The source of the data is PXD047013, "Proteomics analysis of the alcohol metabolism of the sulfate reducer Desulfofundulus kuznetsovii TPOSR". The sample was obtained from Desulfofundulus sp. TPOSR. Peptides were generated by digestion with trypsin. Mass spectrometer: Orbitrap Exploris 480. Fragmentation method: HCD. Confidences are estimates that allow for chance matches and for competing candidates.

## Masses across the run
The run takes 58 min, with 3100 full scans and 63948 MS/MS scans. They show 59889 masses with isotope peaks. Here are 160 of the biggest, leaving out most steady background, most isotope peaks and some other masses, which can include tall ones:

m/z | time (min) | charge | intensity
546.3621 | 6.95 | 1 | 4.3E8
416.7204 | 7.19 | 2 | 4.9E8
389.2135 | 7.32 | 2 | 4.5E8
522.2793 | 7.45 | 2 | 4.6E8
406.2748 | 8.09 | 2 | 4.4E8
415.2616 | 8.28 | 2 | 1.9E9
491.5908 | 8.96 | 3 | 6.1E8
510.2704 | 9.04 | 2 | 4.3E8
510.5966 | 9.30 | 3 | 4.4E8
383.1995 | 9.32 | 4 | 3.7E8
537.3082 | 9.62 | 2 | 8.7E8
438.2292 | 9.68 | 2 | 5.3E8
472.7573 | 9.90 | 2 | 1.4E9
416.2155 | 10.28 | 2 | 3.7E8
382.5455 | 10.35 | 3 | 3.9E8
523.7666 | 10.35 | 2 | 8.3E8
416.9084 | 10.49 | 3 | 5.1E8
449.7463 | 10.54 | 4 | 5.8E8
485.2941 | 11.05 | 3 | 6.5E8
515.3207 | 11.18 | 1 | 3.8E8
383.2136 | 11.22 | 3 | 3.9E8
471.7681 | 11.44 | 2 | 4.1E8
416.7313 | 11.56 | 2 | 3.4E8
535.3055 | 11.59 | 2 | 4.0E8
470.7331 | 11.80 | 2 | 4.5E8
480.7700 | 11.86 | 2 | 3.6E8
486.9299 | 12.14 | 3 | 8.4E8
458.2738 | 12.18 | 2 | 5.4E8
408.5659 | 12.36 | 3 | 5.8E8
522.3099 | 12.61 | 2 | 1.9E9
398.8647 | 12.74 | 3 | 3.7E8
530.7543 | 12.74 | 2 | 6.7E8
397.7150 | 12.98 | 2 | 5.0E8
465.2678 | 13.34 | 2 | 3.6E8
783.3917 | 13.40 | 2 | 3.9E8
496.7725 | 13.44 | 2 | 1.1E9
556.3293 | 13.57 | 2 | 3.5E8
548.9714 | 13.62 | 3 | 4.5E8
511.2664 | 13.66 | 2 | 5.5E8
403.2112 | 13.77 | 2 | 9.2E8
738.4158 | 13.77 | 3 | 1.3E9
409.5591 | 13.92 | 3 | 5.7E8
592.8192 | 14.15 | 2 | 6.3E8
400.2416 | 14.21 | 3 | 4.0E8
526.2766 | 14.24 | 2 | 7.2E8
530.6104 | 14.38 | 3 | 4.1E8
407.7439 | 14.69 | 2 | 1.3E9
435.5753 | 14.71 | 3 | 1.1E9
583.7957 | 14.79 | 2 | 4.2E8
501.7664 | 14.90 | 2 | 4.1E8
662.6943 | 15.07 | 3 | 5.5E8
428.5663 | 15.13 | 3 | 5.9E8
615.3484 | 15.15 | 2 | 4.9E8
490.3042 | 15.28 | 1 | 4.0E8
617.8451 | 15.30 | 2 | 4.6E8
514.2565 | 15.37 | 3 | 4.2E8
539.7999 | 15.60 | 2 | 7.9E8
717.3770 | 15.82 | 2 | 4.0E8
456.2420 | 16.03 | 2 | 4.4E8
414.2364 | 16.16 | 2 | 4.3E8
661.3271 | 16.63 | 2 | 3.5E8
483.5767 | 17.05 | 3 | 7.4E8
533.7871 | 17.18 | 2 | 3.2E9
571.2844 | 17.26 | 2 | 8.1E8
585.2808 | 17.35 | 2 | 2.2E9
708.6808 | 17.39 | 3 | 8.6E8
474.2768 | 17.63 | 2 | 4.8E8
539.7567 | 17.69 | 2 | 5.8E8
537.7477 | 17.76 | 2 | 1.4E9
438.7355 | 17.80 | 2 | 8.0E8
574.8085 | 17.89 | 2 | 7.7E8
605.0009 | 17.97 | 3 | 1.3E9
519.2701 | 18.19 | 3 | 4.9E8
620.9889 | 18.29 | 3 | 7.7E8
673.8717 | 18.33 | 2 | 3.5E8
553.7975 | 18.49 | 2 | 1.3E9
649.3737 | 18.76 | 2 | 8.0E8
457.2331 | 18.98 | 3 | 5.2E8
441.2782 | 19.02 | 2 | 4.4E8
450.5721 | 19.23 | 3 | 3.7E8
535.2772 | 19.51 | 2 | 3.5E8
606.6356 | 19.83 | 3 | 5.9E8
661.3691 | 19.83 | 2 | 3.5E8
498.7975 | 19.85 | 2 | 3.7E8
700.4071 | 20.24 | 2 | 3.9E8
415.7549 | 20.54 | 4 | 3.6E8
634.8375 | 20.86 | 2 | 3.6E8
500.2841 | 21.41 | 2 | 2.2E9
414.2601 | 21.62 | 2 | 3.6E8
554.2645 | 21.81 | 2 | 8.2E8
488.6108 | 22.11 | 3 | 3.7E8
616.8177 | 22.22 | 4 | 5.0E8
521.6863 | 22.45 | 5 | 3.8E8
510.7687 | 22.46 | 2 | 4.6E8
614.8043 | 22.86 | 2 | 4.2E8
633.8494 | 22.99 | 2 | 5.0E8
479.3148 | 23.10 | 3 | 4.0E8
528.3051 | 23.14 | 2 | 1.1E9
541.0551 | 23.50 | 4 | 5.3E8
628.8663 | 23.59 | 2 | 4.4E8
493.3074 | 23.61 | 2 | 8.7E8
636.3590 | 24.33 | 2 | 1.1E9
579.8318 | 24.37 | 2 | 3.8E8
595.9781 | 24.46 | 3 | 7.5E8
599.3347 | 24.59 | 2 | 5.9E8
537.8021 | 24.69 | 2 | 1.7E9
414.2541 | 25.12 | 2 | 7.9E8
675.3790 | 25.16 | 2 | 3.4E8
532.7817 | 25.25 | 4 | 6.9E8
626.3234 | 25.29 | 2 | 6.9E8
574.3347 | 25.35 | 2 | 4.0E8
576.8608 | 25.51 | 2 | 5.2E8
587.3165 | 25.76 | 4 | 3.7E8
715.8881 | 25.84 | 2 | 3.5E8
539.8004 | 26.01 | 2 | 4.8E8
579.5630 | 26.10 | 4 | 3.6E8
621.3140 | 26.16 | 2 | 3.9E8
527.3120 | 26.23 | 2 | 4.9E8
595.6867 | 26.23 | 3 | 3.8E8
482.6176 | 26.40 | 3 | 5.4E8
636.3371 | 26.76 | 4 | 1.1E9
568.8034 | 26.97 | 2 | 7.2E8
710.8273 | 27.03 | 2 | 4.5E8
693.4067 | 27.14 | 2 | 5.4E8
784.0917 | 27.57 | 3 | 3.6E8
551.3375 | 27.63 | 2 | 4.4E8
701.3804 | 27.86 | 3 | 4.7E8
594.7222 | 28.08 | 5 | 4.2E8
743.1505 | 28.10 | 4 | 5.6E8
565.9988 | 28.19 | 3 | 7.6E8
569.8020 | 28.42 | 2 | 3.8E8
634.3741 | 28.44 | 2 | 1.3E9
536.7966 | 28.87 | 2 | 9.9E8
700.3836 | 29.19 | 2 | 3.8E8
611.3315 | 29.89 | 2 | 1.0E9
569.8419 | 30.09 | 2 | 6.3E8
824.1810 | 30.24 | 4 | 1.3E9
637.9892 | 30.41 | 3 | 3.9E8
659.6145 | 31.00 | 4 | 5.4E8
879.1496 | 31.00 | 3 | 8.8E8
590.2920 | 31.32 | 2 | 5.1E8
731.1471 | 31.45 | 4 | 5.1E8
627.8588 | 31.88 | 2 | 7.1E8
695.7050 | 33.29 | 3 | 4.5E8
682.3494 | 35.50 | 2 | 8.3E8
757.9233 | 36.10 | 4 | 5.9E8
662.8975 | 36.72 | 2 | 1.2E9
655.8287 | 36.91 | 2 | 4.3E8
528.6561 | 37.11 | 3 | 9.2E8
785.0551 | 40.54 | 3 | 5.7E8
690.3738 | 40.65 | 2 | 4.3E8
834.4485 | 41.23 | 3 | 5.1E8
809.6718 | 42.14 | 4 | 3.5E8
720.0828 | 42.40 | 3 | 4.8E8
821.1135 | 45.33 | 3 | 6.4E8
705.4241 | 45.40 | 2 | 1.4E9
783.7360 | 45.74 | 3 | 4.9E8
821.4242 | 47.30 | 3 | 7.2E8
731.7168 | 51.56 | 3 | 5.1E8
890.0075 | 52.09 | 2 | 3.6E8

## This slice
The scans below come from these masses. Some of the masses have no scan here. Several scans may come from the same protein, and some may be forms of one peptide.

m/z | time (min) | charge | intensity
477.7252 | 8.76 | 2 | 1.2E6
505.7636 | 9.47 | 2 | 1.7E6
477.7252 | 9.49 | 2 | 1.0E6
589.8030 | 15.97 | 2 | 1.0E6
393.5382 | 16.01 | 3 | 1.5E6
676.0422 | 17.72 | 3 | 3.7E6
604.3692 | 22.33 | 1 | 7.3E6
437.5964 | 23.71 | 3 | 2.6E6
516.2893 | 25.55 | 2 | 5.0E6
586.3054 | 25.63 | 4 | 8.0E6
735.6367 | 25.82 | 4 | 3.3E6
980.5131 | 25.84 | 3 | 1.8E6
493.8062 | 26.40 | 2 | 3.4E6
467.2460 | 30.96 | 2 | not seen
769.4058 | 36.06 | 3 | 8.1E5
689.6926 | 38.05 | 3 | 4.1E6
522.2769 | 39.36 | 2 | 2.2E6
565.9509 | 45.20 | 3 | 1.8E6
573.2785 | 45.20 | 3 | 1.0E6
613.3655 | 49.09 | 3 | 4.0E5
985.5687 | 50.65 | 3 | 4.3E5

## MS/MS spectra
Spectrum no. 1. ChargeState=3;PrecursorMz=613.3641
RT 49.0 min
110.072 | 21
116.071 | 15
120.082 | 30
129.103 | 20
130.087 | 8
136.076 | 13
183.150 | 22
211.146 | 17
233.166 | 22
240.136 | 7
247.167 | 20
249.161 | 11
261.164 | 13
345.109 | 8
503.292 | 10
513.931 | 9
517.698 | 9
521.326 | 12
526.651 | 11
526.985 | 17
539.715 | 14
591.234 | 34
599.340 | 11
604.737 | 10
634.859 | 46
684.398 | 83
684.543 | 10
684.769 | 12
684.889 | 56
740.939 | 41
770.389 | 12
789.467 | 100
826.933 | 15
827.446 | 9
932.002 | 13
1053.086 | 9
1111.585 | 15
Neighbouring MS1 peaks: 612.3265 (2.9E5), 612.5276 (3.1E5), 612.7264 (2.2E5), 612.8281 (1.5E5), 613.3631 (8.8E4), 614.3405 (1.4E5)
Annotated peaks: nothing assigned
Best hit: no reliable match

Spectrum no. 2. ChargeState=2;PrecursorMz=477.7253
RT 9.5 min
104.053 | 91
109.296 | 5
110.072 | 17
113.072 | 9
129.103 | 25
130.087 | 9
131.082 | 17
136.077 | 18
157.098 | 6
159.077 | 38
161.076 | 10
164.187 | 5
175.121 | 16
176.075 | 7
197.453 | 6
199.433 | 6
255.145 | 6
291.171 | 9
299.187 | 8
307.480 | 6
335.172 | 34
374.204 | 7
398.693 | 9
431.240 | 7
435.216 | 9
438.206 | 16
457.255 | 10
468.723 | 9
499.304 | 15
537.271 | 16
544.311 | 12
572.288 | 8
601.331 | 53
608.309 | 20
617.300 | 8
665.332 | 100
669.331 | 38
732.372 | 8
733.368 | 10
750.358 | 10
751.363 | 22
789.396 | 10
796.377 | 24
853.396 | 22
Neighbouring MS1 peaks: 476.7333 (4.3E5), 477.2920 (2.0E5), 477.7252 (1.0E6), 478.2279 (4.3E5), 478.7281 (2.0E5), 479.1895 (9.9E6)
Annotated peaks:
291.171 → y3+ +GSK
438.206 → y4+ +M(ox)
537.271 → y5+ +V
608.309 → y6+ +A
665.332 → y7+ +G
796.377 → y8+ +M
398.693 → y8++
853.396 → y9+ +G
159.077 → b2+ +TG
129.103 → y1-H2O+
130.087 → y1-NH3+
374.204 → y4-CH4SO+
544.311 → y6-CH4SO+
601.331 → y7-CH4SO+
732.372 → y8-CH4SO+
789.396 → y9-CH4SO+
131.082 → a2+
468.723 → p-H2O++
104.053 → imm(M)
Best hit: TGMGAVM(ox)GSK
Conf.: very high, 99%
Protein: Aldehyde:ferredoxin oxidoreductase (SAMN02745219_03245, A0A1M6LUT6, Desulfofundulus thermosubterraneus)

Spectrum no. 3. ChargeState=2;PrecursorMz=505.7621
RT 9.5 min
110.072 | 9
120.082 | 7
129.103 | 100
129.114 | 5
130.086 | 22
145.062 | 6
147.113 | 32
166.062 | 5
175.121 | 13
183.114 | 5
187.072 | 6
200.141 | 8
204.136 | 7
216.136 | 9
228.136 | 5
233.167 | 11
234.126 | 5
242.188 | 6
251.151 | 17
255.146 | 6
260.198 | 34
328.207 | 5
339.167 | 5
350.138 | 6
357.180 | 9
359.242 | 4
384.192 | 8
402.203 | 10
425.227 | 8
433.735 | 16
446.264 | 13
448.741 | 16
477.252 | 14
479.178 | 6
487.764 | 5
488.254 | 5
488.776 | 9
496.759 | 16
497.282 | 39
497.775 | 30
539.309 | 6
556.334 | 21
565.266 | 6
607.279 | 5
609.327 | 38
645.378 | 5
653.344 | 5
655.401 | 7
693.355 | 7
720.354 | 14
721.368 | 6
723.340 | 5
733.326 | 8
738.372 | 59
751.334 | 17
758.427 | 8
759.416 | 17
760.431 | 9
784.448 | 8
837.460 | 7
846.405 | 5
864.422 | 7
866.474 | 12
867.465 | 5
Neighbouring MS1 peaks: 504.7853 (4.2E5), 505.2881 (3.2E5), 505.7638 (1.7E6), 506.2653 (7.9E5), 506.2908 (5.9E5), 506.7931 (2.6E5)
Annotated peaks:
147.113 → y1+ +K
260.198 → y2+ +I
446.264 → y4+ +GE
609.327 → y5+ +Y
738.372 → y6+ +E
866.474 → y7+ +K
433.735 → y7++
477.252 → y8++ +S
145.062 → b2+ +GS
402.203 → b4+ +KE
565.266 → b5+ +Y
751.334 → b7+ +GE
864.422 → b8+ +I
129.103 → y1-H2O+
130.086 → y1-NH3+
242.188 → y2-H2O+
720.354 → y6-H2O+
425.227 → y7-NH3++
255.146 → b3-H2O+
384.192 → b4-H2O+
733.326 → b7-H2O+
846.405 → b8-H2O+
723.340 → a7+
496.759 → p-H2O++
187.072 → internal GE
216.136 → internal SK
350.138 → internal EYG
479.178 → internal EYGE
Best hit: GSKEYGEIK
Conf.: very high, 99%
Protein: Cob(I)alamin adenosyltransferase (SAMN02745219_00706, A0A1M6CJS3, Desulfofundulus thermosubterraneus)

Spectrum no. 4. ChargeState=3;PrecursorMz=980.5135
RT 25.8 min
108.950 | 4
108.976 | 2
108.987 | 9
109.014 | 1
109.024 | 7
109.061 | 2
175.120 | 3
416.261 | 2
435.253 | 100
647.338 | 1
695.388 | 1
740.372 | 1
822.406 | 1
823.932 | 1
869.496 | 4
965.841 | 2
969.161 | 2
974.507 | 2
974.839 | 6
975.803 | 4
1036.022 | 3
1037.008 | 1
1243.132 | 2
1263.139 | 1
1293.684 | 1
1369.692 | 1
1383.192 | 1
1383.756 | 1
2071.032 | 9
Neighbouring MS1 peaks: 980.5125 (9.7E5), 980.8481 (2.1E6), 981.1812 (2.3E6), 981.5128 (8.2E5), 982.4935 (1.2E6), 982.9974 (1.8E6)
Annotated peaks:
175.120 → y1+ +R
416.261 → y4+ +AVA
869.496 → y8+
435.253 → y8++
823.932 → y15++
1243.132 → y23++
1293.684 → b12+
647.338 → b12++
740.372 → b14++ +GE
2071.032 → b19+
1036.022 → b19++
1383.192 → b26++
974.507 → p-H2O+++
974.839 → p-NH3+++
Best hit: GQLRPVGFTAHEGEYTIVDPRAEAVAR
Conf.: low, 60%
Alternative assignments: other - low, 40%
Protein: Radical SAM superfamily enzyme YgiQ, UPF0313 family (SAMN02745219_03348, A0A1M6M6W0, Desulfofundulus thermosubterraneus), if the peptide is right

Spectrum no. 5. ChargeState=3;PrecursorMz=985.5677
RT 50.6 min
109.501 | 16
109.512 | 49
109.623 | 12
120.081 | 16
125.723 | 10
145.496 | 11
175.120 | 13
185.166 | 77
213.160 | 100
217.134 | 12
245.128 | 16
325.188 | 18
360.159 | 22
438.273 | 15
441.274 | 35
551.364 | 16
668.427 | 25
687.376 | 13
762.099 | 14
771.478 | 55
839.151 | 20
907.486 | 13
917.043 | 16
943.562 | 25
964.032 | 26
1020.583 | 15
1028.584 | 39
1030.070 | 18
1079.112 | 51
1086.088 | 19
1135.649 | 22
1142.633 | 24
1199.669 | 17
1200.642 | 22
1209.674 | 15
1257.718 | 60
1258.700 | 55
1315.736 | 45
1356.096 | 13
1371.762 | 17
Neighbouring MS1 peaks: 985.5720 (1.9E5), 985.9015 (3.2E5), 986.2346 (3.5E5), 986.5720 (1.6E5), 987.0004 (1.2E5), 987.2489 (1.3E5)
Annotated peaks: nothing assigned
Best hit: unassigned

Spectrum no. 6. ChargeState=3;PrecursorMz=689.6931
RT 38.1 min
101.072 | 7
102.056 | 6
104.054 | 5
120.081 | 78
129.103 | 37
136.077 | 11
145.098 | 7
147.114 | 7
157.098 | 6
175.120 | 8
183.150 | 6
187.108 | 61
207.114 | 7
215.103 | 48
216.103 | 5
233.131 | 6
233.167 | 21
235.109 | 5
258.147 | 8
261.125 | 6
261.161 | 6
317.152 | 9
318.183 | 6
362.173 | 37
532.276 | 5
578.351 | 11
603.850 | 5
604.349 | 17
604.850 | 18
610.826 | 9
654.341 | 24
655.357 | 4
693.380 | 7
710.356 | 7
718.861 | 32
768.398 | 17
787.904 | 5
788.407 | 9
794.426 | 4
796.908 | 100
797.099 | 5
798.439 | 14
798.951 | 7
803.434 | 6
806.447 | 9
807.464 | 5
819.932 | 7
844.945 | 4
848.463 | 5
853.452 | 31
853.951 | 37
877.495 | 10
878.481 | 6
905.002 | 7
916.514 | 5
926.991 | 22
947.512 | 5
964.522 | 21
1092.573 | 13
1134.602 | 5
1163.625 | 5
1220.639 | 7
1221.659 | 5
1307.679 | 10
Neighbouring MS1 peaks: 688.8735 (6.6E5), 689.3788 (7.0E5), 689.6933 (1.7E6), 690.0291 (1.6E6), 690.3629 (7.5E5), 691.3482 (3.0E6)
Annotated peaks:
147.114 → y1+ +K
578.351 → y4+ +RFQ
693.380 → y5+ +D
806.447 → y6+ +L
877.495 → y7+ +A
964.522 → y8+ +S
1092.573 → y9+ +Q
1163.625 → y10+ +A
1220.639 → y11+ +G
610.826 → y11++
1307.679 → y12+ +S
654.341 → y12++
718.861 → y13++ +E
768.398 → y14++ +V
796.908 → y15++ +G
853.452 → y16++ +L
926.991 → y17++ +F
215.103 → b2+ +DV
362.173 → b3+ +F
532.276 → b5+ +LG
129.103 → y1-H2O+
258.147 → y2-NH3+
947.512 → y8-NH3+
710.356 → y13-NH3++
787.904 → y15-H2O++
788.407 → y15-NH3++
844.945 → y16-NH3++
187.108 → a2+
157.098 → internal GV
233.167 → internal FL-CO
261.161 → internal FL
318.183 → internal FLG
101.072 → imm(Q)
102.056 → imm(E)
120.081 → imm(F)
853.951 → y16++ 13C
Best hit: DVFLGVESGAQSALDRFQK
Conf.: very high, 99%
Protein: Radical SAM superfamily enzyme YgiQ, UPF0313 family (SAMN02745219_03348, A0A1M6M6W0, Desulfofundulus thermosubterraneus)

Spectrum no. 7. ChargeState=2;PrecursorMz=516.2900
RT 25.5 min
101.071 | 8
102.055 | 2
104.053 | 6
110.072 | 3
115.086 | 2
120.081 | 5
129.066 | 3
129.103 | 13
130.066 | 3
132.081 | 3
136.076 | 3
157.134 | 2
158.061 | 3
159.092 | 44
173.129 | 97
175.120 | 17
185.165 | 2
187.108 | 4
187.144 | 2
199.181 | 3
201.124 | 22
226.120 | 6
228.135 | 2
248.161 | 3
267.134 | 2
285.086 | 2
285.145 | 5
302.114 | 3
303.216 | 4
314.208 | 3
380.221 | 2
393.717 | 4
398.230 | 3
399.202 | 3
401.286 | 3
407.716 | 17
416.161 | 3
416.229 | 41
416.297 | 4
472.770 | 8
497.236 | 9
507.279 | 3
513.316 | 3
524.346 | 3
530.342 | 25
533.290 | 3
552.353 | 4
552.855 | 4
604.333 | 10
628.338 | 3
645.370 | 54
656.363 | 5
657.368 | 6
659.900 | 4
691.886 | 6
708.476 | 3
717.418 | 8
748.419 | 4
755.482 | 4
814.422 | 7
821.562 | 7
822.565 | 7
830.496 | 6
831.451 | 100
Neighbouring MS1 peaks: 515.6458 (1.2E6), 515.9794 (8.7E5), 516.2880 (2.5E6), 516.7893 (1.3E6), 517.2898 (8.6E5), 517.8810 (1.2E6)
Annotated peaks:
175.120 → y1+ +R
303.216 → y2+ +K
416.297 → y3+ +L
530.342 → y4+ +N
645.370 → y5+ +D
831.451 → y6+ +W
416.229 → y6++
472.770 → y7++ +L
201.124 → b2+ +SL
513.316 → y4-NH3+
628.338 → y5-NH3+
814.422 → y6-NH3+
407.716 → y6-NH3++
173.129 → a2+
507.279 → p-H2O++
228.135 → internal NL
302.114 → internal WD
416.161 → internal WDN
159.092 → imm(W)
Best hit: SLWDNLKR
Conf.: very high, 99%
Protein: Sporulation-control protein (SAMN02745219_00690, A0A1M6CIJ0, Desulfofundulus thermosubterraneus)
Further peaks fit a co-eluting peptide: SLLLAGEVTK [z=2] - y2+ 248.161, b3+ 314.208, y6+ 604.333, y7+ 717.418, y8+ 830.496

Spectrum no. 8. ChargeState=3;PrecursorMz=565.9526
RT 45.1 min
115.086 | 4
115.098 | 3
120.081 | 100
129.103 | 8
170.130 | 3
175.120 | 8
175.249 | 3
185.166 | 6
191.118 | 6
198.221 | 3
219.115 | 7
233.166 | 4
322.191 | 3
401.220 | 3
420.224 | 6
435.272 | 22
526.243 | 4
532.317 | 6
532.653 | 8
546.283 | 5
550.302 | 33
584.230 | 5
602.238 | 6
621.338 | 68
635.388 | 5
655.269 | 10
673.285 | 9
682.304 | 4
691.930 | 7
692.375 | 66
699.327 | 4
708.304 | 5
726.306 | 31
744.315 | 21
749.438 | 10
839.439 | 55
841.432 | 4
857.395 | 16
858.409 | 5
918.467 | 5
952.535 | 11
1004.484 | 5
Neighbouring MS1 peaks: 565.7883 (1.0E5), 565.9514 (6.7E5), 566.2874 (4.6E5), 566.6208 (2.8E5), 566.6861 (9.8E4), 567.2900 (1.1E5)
Annotated peaks:
175.120 → y1+ +R
322.191 → y2+ +F
435.272 → y3+ +L
550.302 → y4+ +D
621.338 → y5+ +A
692.375 → y6+ +A
839.439 → y7+ +F
420.224 → y7++
952.535 → y8+ +L
602.238 → b7+
673.285 → b8+ +A
744.315 → b9+ +A
857.395 → b10+ +L
1004.484 → b11+ +F
584.230 → b7-H2O+
655.269 → b8-H2O+
726.306 → b9-H2O+
191.118 → internal FA-CO
219.115 → internal FA
120.081 → imm(F)
Best hit: AGTGGEEAALFAADLFR
Conf.: very high, 99%
Protein: Peptide chain release factor 1 (prfA, A0A1M6HLM1, Desulfofundulus thermosubterraneus)

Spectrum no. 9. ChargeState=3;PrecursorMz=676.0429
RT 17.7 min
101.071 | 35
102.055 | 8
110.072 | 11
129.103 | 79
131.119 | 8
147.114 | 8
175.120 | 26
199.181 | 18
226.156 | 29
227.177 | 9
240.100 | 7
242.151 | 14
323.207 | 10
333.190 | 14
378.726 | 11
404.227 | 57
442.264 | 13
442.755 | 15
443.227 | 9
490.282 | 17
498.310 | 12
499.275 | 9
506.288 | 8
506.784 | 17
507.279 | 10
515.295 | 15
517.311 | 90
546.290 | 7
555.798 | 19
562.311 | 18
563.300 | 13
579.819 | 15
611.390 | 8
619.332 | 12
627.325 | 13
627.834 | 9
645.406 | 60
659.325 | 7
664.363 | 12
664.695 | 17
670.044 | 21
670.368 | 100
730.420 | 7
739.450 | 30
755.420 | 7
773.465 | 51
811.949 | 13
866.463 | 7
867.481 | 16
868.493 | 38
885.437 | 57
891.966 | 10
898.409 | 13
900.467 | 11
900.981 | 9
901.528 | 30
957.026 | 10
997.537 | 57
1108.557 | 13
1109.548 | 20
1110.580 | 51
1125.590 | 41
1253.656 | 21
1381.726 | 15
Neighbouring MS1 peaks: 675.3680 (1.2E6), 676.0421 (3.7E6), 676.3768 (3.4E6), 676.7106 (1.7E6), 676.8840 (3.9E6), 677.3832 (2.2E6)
Annotated peaks:
175.120 → y1+ +R
333.190 → y3+ +SA
404.227 → y4+ +A
517.311 → y5+ +I
645.406 → y6+ +K
323.207 → y6++
773.465 → y7+ +Q
901.528 → y8+ +Q
515.295 → y9++ +Q
579.819 → y10++ +E
562.311 → y14+++
900.467 → y15++ +D
957.026 → y16++ +L
227.177 → b2+ +LL
498.310 → b4+ +DR
611.390 → b5+ +L
739.450 → b6+ +Q
868.493 → b7+ +E
997.537 → b8+ +E
499.275 → b8++
1125.590 → b9+ +Q
563.300 → b9++
1253.656 → b10+ +Q
627.325 → b10++
1381.726 → b11+ +Q
811.949 → b13++ +KI
378.726 → y7-NH3++
442.264 → y8-H2O++
442.755 → y8-NH3++
506.288 → y9-H2O++
506.784 → y9-NH3++
891.966 → y15-NH3++
1108.557 → b9-NH3+
199.181 → a2+
670.044 → p-H2O+++
670.368 → p-NH3+++
242.151 → internal LQ
101.071 → imm(Q)
102.055 → imm(E)
Best hit: LLDRLQEEQQQKIASAR
Conf.: very high, 99%
Protein: Peptide chain release factor 1 (prfA, A0A1M6HLM1, Desulfofundulus thermosubterraneus)

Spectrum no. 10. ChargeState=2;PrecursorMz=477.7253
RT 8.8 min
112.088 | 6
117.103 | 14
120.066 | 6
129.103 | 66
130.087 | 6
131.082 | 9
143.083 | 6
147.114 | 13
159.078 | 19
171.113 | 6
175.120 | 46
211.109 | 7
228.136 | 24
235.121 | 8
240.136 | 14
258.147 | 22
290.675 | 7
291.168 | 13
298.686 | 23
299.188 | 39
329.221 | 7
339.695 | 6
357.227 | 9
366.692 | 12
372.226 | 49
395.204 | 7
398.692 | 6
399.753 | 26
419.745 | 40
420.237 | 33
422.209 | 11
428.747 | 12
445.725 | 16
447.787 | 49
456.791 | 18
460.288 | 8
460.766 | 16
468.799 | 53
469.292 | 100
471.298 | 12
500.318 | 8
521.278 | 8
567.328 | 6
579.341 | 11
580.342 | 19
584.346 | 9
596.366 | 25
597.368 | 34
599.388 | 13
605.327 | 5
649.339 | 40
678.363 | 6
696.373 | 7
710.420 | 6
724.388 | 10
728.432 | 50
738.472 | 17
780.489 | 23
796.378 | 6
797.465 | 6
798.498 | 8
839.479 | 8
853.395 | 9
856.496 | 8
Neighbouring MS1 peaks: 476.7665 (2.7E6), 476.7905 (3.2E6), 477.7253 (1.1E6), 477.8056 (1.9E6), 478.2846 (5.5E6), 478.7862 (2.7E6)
Same precursor as scan 2. A modification may sit on another residue here, which would move the fragments between the two sites. Shared peaks include that scan's b2+, y3+, y8+, y8++ and y9+.
Annotated peaks:
147.114 → y1+ +K
291.168 → y3+ +GS
422.209 → y4+ +M
521.278 → y5+ +V
649.339 → y7+ +GA
796.378 → y8+ +M(ox)
398.692 → y8++
853.395 → y9+ +G
159.078 → b2+ +TG
129.103 → y1-H2O+
130.087 → y1-NH3+
366.692 → y8-CH4SO++
131.082 → a2+
445.725 → p-CH4SO++
Best hit: TGM(ox)GAVMGSK
Conf.: high, 90%
Protein: Aldehyde:ferredoxin oxidoreductase (SAMN02745219_03245, A0A1M6LUT6, Desulfofundulus thermosubterraneus)

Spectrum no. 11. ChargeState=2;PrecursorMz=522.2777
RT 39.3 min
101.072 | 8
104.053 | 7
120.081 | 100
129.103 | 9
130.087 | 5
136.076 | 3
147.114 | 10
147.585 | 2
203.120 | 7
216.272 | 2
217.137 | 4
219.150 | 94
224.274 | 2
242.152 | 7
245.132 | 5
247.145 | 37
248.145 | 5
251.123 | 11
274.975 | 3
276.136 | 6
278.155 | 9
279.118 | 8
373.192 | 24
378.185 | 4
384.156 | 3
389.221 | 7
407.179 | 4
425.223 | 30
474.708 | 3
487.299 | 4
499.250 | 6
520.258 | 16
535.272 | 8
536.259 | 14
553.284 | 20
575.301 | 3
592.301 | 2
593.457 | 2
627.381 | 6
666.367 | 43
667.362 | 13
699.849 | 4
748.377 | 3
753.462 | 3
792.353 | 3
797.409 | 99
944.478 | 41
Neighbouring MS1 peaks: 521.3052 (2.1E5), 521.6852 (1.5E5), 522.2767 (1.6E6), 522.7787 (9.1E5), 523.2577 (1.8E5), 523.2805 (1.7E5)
Annotated peaks:
147.114 → y1+ +K
278.155 → y2+ +M
425.223 → y3+ +F
553.284 → y4+ +Q
666.367 → y5+ +L
797.409 → y6+ +M
944.478 → y7+ +F
247.145 → b2+ +VF
378.185 → b3+ +M
129.103 → y1-H2O+
130.087 → y1-NH3+
535.272 → y4-H2O+
536.259 → y4-NH3+
219.150 → a2+
217.137 → internal ML-CO
242.152 → internal LQ
245.132 → internal ML
251.123 → internal FM-CO
276.136 → internal QF
279.118 → internal FM
373.192 → internal MLQ
389.221 → internal LQF
407.179 → internal QFM
520.258 → internal FMLQ
101.072 → imm(Q)
104.053 → imm(M)
120.081 → imm(F)
Best hit: VFMLQFMK
Conf.: very high, 99%
Protein: Cob(I)alamin adenosyltransferase (SAMN02745219_00706, A0A1M6CJS3, Desulfofundulus thermosubterraneus)

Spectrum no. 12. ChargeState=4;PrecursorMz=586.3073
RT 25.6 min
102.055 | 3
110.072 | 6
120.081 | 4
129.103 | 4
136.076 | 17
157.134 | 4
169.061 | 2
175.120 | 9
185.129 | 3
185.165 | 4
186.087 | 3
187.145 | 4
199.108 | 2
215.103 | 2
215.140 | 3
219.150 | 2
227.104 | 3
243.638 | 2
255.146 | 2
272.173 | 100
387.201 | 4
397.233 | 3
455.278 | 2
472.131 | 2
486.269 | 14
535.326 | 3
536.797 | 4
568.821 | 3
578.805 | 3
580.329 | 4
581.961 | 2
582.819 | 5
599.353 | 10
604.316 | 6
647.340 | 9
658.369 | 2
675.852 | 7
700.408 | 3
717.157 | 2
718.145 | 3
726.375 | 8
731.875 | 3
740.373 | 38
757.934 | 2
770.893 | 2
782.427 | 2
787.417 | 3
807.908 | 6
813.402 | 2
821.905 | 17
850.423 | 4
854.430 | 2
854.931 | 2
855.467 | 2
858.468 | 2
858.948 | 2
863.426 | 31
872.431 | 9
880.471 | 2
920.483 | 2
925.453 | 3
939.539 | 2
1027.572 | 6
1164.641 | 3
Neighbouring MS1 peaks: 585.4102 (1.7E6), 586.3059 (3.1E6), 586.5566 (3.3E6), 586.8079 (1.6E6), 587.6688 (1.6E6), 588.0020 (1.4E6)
Annotated peaks:
175.120 → y1+ +R
272.173 → y2+ +P
387.201 → y3+ +D
486.269 → y4+ +V
243.638 → y4++
599.353 → y5+ +I
700.408 → y6+ +T
186.087 → b2+ +GQ
455.278 → b4+ +LR
1027.572 → b10+
1164.641 → b11+ +H
582.819 → b11++
647.340 → b12++ +E
675.852 → b13++ +G
740.373 → b14++ +E
821.905 → b15++ +Y
872.431 → b16++ +T
581.961 → b16+++
255.146 → y2-NH3+
169.061 → b2-NH3+
863.426 → b16-H2O++
187.145 → internal TI-CO
215.103 → internal VD
215.140 → internal TI
102.055 → imm(E)
110.072 → imm(H)
120.081 → imm(F)
136.076 → imm(Y)
Best hit: GQLRPVGFTAHEGEYTIVDPR
Conf.: very high, 99%
Protein: Radical SAM superfamily enzyme YgiQ, UPF0313 family (SAMN02745219_03348, A0A1M6M6W0, Desulfofundulus thermosubterraneus)

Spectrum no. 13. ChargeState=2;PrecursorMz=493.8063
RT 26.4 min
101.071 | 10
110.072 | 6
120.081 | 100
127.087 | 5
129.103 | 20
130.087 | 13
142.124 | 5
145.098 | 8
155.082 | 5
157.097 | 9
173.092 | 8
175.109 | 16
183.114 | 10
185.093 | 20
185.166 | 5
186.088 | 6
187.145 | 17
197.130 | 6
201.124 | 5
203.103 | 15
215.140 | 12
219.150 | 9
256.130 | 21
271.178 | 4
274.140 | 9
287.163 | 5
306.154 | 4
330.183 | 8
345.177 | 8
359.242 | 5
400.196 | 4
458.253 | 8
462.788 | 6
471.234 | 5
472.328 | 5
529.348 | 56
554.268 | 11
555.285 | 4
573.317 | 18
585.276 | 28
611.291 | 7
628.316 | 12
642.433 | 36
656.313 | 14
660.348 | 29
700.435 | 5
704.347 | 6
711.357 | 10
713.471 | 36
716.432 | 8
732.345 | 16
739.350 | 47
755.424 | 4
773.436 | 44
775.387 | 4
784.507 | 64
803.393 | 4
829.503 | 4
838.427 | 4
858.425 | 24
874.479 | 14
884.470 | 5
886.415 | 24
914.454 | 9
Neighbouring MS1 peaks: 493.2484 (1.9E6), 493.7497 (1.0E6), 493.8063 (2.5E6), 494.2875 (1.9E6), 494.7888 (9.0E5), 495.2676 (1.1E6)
Annotated peaks:
359.242 → y3+ +ALR
472.328 → y4+ +L
529.348 → y5+ +G
642.433 → y6+ +L
713.471 → y7+ +A
784.507 → y8+ +A
203.103 → b2+ +TT
274.140 → b3+ +A
345.177 → b4+ +A
271.178 → y2-NH3+
185.093 → b2-H2O+
256.130 → b3-H2O+
175.109 → a2+
Best hit: TTAALGLALR
Conf.: very high, 99%
Protein: Cob(I)alamin adenosyltransferase (SAMN02745219_00706, A0A1M6CJS3, Desulfofundulus thermosubterraneus)

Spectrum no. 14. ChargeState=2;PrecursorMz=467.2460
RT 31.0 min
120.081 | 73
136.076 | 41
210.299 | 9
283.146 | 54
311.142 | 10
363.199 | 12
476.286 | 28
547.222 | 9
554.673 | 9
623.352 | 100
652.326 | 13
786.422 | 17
Annotated peaks:
363.199 → y3+ +STR
476.286 → y4+ +L
623.352 → y5+ +F
786.422 → y6+ +Y
311.142 → b2+ +FY
283.146 → a2+
120.081 → imm(F)
136.076 → imm(Y)
Best hit: FYFLSTR
Conf.: very high, 99%
Protein: Putative tRNA (cytidine(34)-2'-O)-methyltransferase (SAMN02745219_02811, A0A1M6K812, Desulfofundulus thermosubterraneus)

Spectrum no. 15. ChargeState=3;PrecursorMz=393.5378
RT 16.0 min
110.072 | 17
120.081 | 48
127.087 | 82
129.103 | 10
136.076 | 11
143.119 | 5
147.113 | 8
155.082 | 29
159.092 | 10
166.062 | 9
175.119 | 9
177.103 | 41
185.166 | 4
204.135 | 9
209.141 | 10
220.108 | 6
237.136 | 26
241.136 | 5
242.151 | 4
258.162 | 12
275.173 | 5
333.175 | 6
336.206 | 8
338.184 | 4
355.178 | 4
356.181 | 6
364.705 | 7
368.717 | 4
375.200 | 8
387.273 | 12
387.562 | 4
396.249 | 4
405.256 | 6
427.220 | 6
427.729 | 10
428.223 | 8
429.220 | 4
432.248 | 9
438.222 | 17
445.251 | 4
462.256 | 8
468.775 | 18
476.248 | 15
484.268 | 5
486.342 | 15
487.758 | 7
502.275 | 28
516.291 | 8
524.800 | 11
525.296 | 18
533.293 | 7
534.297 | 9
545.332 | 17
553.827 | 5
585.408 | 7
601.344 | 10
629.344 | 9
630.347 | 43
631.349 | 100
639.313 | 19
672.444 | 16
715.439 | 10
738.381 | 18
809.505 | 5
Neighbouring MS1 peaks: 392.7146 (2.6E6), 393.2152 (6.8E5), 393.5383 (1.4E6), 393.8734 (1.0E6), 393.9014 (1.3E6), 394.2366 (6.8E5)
Annotated peaks:
147.113 → y1+ +K
204.135 → y2+ +G
375.200 → y4+ +GN
476.248 → y5+ +T
639.313 → y6+ +Y
738.381 → y7+ +V
438.222 → y8++ +H
487.758 → y9++ +V
129.103 → y1-H2O+
429.220 → y8-H2O++
177.103 → a2+
336.206 → internal VHV
110.072 → imm(H)
120.081 → imm(F)
136.076 → imm(Y)
Best hit: GFVHVYTGNGK
Conf.: very high, 99%
Protein: Cob(I)alamin adenosyltransferase (SAMN02745219_00706, A0A1M6CJS3, Desulfofundulus thermosubterraneus)

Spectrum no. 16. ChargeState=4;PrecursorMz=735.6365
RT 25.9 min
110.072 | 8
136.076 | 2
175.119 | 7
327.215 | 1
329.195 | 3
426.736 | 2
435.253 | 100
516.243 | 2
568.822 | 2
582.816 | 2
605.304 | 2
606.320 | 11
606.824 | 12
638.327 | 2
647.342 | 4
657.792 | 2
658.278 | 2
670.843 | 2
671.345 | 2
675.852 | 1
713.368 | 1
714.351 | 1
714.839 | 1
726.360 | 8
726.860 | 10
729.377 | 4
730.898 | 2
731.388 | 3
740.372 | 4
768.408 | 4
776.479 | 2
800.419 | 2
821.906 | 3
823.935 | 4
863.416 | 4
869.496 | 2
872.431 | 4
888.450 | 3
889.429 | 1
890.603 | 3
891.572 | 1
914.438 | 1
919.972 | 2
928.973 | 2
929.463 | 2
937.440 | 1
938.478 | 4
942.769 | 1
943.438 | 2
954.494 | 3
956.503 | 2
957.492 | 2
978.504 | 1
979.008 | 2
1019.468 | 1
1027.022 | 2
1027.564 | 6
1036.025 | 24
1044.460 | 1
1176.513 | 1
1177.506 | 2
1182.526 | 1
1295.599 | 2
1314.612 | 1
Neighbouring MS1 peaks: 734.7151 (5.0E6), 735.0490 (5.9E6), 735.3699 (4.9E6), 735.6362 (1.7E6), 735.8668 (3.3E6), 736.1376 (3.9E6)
Relative to scan 12, this peptide measures about 597.32 Da heavier. The peaks in common include scan 12's b10+, b11++, b12++, b13++, b14++, b15++, b16++ and y1+. Moved by the same mass: scan 12's y2+ to 869.496 (y8+ here).
Annotated peaks:
175.119 → y1+ +R
869.496 → y8+
435.253 → y8++
730.898 → y13++
823.935 → y15++ +GE
888.450 → y16++ +E
638.327 → y17+++ +H
1027.564 → b10+
582.816 → b11++ +H
647.342 → b12++ +E
675.852 → b13++ +G
740.372 → b14++ +E
821.906 → b15++ +Y
872.431 → b16++ +T
928.973 → b17++ +I
978.504 → b18++ +V
1036.025 → b19++ +D
327.215 → y3-H2O+
426.736 → y8-NH3++
863.416 → b16-H2O++
919.972 → b17-H2O++
1027.022 → b19-H2O++
731.388 → p-NH3++++
110.072 → imm(H)
136.076 → imm(Y)
979.008 → b18++ 13C
Best hit: GQLRPVGFTAHEGEYTIVDPRAEAVAR
Conf.: high, 90%
Protein: Radical SAM superfamily enzyme YgiQ, UPF0313 family (SAMN02745219_03348, A0A1M6M6W0, Desulfofundulus thermosubterraneus)
Further peaks fit a co-eluting peptide: EETRWPGYYIR [z=2] - b4+ 516.243, y6+ 768.408, b8+ 1019.468, b9+ 1182.526

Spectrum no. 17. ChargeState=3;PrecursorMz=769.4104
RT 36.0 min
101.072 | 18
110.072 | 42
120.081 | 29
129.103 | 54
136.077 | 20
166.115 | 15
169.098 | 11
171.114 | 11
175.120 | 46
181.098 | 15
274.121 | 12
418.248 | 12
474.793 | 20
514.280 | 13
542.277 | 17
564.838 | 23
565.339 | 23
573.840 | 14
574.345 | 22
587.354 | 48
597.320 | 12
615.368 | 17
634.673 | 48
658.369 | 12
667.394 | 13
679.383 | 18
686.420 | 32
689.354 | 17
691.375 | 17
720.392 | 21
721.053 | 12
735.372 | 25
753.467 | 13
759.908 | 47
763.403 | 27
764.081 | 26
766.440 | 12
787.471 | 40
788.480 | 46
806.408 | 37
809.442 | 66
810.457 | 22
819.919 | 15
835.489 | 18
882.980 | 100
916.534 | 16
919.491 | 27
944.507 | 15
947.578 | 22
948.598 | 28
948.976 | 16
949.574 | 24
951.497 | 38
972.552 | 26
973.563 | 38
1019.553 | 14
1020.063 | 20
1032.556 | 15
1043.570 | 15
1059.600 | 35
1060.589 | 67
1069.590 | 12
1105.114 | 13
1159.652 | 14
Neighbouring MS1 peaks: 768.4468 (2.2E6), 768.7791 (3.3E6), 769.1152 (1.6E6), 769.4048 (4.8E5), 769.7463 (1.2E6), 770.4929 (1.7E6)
Annotated peaks:
175.120 → y1+ +R
166.115 → y2++ +R
1060.589 → y9+
759.908 → y14++
809.442 → y15++ +V
882.980 → y16++ +F
951.497 → y17++ +H
691.375 → y19+++ +GL
720.392 → y20+++ +S
542.277 → b5+
689.354 → b6+ +F
944.507 → y8-NH3+
1043.570 → y9-NH3+
274.121 → b3-H2O+
514.280 → b10-H2O++
763.403 → p-H2O+++
110.072 → imm(H)
120.081 → imm(F)
Best hit: FSGLHFVSGLSNVSFGLPERR
Conf.: high, 90%
Protein: 5-methyltetrahydrofolate--homocysteine methyltransferase (SAMN02745219_03408, A0A1M6MDR5, Desulfofundulus thermosubterraneus)

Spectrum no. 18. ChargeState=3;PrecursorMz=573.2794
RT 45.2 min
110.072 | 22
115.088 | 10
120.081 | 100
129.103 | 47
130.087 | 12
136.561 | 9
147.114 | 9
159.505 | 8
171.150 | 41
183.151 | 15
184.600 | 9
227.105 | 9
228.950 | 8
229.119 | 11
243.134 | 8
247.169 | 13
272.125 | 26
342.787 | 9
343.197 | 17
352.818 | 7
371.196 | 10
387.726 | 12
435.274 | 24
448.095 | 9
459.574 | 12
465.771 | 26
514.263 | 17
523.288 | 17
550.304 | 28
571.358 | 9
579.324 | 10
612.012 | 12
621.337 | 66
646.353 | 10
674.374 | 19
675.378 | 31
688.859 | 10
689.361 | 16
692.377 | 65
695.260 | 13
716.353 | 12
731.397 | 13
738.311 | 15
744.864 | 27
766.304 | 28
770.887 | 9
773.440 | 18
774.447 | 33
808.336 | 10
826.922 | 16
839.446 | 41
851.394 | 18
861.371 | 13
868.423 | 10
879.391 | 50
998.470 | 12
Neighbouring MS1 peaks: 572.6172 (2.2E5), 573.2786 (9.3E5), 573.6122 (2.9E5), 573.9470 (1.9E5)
Against scan 8, the neutral mass is about 21.98 Da heavier. Shared peaks include that scan's y3+, y4+, y5+, y6+ and y7+. Moved by the same mass: scan 8's b8+ to 695.260, b9+ to 766.304, b10+ to 879.391.
Annotated peaks:
435.274 → y3+ +LFR
550.304 → y4+ +D
621.337 → y5+ +A
692.377 → y6+ +A
839.446 → y7+ +F
716.353 → y13++
744.864 → y14++ +G
695.260 → b8+
766.304 → b9+ +A
879.391 → b10+ +L
861.371 → b10-H2O+
738.311 → a9+
851.394 → a10+
229.119 → internal DL
272.125 → internal EAA
371.196 → internal AADL
120.081 → imm(F)
Best hit: AGTGGEEAALFAADLFR plus a sodium ion in place of a proton (+21.982 Da), site not determined
Conf.: high, 90%
Protein: Peptide chain release factor 1 (prfA, A0A1M6HLM1, Desulfofundulus thermosubterraneus)

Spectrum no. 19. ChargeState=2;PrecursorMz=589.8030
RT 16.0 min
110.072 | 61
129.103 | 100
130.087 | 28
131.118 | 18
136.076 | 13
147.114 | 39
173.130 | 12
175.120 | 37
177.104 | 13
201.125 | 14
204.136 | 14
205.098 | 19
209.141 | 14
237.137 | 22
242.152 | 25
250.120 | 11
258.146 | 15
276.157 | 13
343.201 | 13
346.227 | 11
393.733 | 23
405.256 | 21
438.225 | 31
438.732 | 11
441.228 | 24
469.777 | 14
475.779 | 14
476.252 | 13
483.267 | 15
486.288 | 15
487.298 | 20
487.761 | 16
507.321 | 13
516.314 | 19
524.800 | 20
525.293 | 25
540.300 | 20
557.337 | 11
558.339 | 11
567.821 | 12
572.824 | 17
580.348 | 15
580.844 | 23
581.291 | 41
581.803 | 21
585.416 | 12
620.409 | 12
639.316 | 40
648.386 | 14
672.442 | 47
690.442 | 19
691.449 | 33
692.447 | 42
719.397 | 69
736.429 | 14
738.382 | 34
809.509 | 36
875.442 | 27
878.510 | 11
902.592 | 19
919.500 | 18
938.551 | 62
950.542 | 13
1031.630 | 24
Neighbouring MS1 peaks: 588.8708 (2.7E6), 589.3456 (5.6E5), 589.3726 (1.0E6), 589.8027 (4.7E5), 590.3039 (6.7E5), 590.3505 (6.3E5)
The same neutral mass as scan 15, in a different charge state and at about the same time. Shared peaks include scan 15's y1+, y2+, y5+, y6+, y7+, y8++ and y9++.
Annotated peaks:
147.114 → y1+ +K
204.136 → y2+ +G
476.252 → y5+ +TGN
639.316 → y6+ +Y
738.382 → y7+ +V
875.442 → y8+ +H
438.225 → y8++
487.761 → y9++ +V
205.098 → b2+ +GF
441.228 → b4+ +VH
540.300 → b5+ +V
129.103 → y1-H2O+
130.087 → y1-NH3+
177.104 → a2+
581.291 → p-NH3++
110.072 → imm(H)
136.076 → imm(Y)
Best hit: GFVHVYTGNGK
Conf.: very high, 99%
Protein: Cob(I)alamin adenosyltransferase (SAMN02745219_00706, A0A1M6CJS3, Desulfofundulus thermosubterraneus)

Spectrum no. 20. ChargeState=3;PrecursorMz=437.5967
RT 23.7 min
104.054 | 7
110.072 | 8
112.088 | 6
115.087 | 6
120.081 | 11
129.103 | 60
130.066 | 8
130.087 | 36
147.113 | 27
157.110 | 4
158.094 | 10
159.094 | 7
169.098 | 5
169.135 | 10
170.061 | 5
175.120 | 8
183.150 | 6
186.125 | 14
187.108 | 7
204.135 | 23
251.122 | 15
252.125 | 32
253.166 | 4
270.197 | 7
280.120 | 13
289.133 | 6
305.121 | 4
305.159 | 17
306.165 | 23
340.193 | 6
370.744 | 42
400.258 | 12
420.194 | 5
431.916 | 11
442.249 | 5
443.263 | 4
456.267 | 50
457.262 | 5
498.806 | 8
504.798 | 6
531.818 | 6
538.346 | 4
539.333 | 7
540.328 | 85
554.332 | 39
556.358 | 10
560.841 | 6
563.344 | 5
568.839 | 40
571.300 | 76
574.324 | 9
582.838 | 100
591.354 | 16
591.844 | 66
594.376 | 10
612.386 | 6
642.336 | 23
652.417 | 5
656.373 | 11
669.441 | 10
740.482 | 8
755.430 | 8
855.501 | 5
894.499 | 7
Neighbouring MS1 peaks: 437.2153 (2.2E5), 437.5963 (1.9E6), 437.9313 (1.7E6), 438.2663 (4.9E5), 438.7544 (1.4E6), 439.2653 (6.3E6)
Annotated peaks:
147.113 → y1+ +K
204.135 → y2+ +G
400.258 → y4+ +PV
556.358 → y5+ +R
669.441 → y6+ +L
740.482 → y7+ +A
370.744 → y7++
855.501 → y8+ +D
270.197 → b2+ +RL
456.267 → b3+ +W
571.300 → b4+ +D
642.336 → b5+ +A
755.430 → b6+ +L
504.798 → b8++ +RP
554.332 → b9++ +V
582.838 → b10++ +G
129.103 → y1-H2O+
130.087 → y1-NH3+
186.125 → y2-H2O+
187.108 → y2-NH3+
539.333 → y5-NH3+
652.417 → y6-NH3+
568.839 → y10-H2O++
253.166 → b2-NH3+
894.499 → b7-NH3+
574.324 → b10-NH3++
431.916 → p-NH3+++
112.088 → imm(R-NH3)
159.094 → imm(W)
Best hit: RLWDALRPVGK
Conf.: very high, 99%
Protein: Sporulation-control protein (SAMN02745219_00690, A0A1M6CIJ0, Desulfofundulus thermosubterraneus)

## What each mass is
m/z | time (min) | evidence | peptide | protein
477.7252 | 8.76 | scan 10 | TGM(ox)GAVMGSK | Aldehyde:ferredoxin oxidoreductase (A0A1M6LUT6)
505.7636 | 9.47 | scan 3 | GSKEYGEIK | Cob(I)alamin adenosyltransferase (A0A1M6CJS3)
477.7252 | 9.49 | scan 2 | TGMGAVM(ox)GSK | Aldehyde:ferredoxin oxidoreductase (A0A1M6LUT6)
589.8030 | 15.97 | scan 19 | GFVHVYTGNGK | Cob(I)alamin adenosyltransferase (A0A1M6CJS3)
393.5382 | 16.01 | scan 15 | GFVHVYTGNGK | Cob(I)alamin adenosyltransferase (A0A1M6CJS3)
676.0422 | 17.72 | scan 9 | LLDRLQEEQQQKIASAR | prfA
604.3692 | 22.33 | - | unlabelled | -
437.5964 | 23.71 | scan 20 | RLWDALRPVGK | Sporulation-control protein (A0A1M6CIJ0)
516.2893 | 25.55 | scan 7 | SLWDNLKR | Sporulation-control protein (A0A1M6CIJ0)
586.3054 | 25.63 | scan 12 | GQLRPVGFTAHEGEYTIVDPR | Radical SAM superfamily enzyme YgiQ, UPF0313 family (A0A1M6M6W0)
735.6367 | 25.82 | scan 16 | GQLRPVGFTAHEGEYTIVDPRAEAVAR | Radical SAM superfamily enzyme YgiQ, UPF0313 family (A0A1M6M6W0)
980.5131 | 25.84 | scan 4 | GQLRPVGFTAHEGEYTIVDPRAEAVAR (uncertain) | Radical SAM superfamily enzyme YgiQ, UPF0313 family (A0A1M6M6W0), if the peptide is right
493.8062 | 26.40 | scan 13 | TTAALGLALR | Cob(I)alamin adenosyltransferase (A0A1M6CJS3)
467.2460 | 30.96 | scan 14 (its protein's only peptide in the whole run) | FYFLSTR | Putative tRNA (cytidine(34)-2'-O)-methyltransferase (A0A1M6K812) (rests on one peptide)
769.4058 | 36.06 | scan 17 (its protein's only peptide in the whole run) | FSGLHFVSGLSNVSFGLPERR | 5-methyltetrahydrofolate--homocysteine methyltransferase (A0A1M6MDR5) (rests on one peptide)
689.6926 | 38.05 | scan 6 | DVFLGVESGAQSALDRFQK | Radical SAM superfamily enzyme YgiQ, UPF0313 family (A0A1M6M6W0)
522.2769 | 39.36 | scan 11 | VFMLQFMK | Cob(I)alamin adenosyltransferase (A0A1M6CJS3)
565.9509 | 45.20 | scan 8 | AGTGGEEAALFAADLFR | prfA
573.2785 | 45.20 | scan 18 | AGTGGEEAALFAADLFR + a sodium ion in place of a proton (+21.982 Da) (site open) | prfA
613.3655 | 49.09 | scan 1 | unlabelled | -
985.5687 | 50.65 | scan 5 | unlabelled | -

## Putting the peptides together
- Scans 3, 11, 13, 15 and 19: 4 peptides of Cob(I)alamin adenosyltransferase (SAMN02745219_00706, A0A1M6CJS3, Desulfofundulus thermosubterraneus). These scans cover residues 9-19, 22-31 and 39-55 of its 179 residues.
- Scans 6, 12 and 16: 3 peptides of Radical SAM superfamily enzyme YgiQ, UPF0313 family (SAMN02745219_03348, A0A1M6M6W0, Desulfofundulus thermosubterraneus). These scans cover residues 306-324 and 404-430 of its 533 residues. Scan 4 may belong here too.
- Scans 7 and 20: 2 peptides of Sporulation-control protein (SAMN02745219_00690, A0A1M6CIJ0, Desulfofundulus thermosubterraneus). These scans cover residues 2-9 and 245-255 of its 265 residues.
- Scans 8, 9 and 18: 2 peptides of Peptide chain release factor 1 (prfA, A0A1M6HLM1, Desulfofundulus thermosubterraneus). These scans cover residues 116-132 and 276-292 of its 357 residues.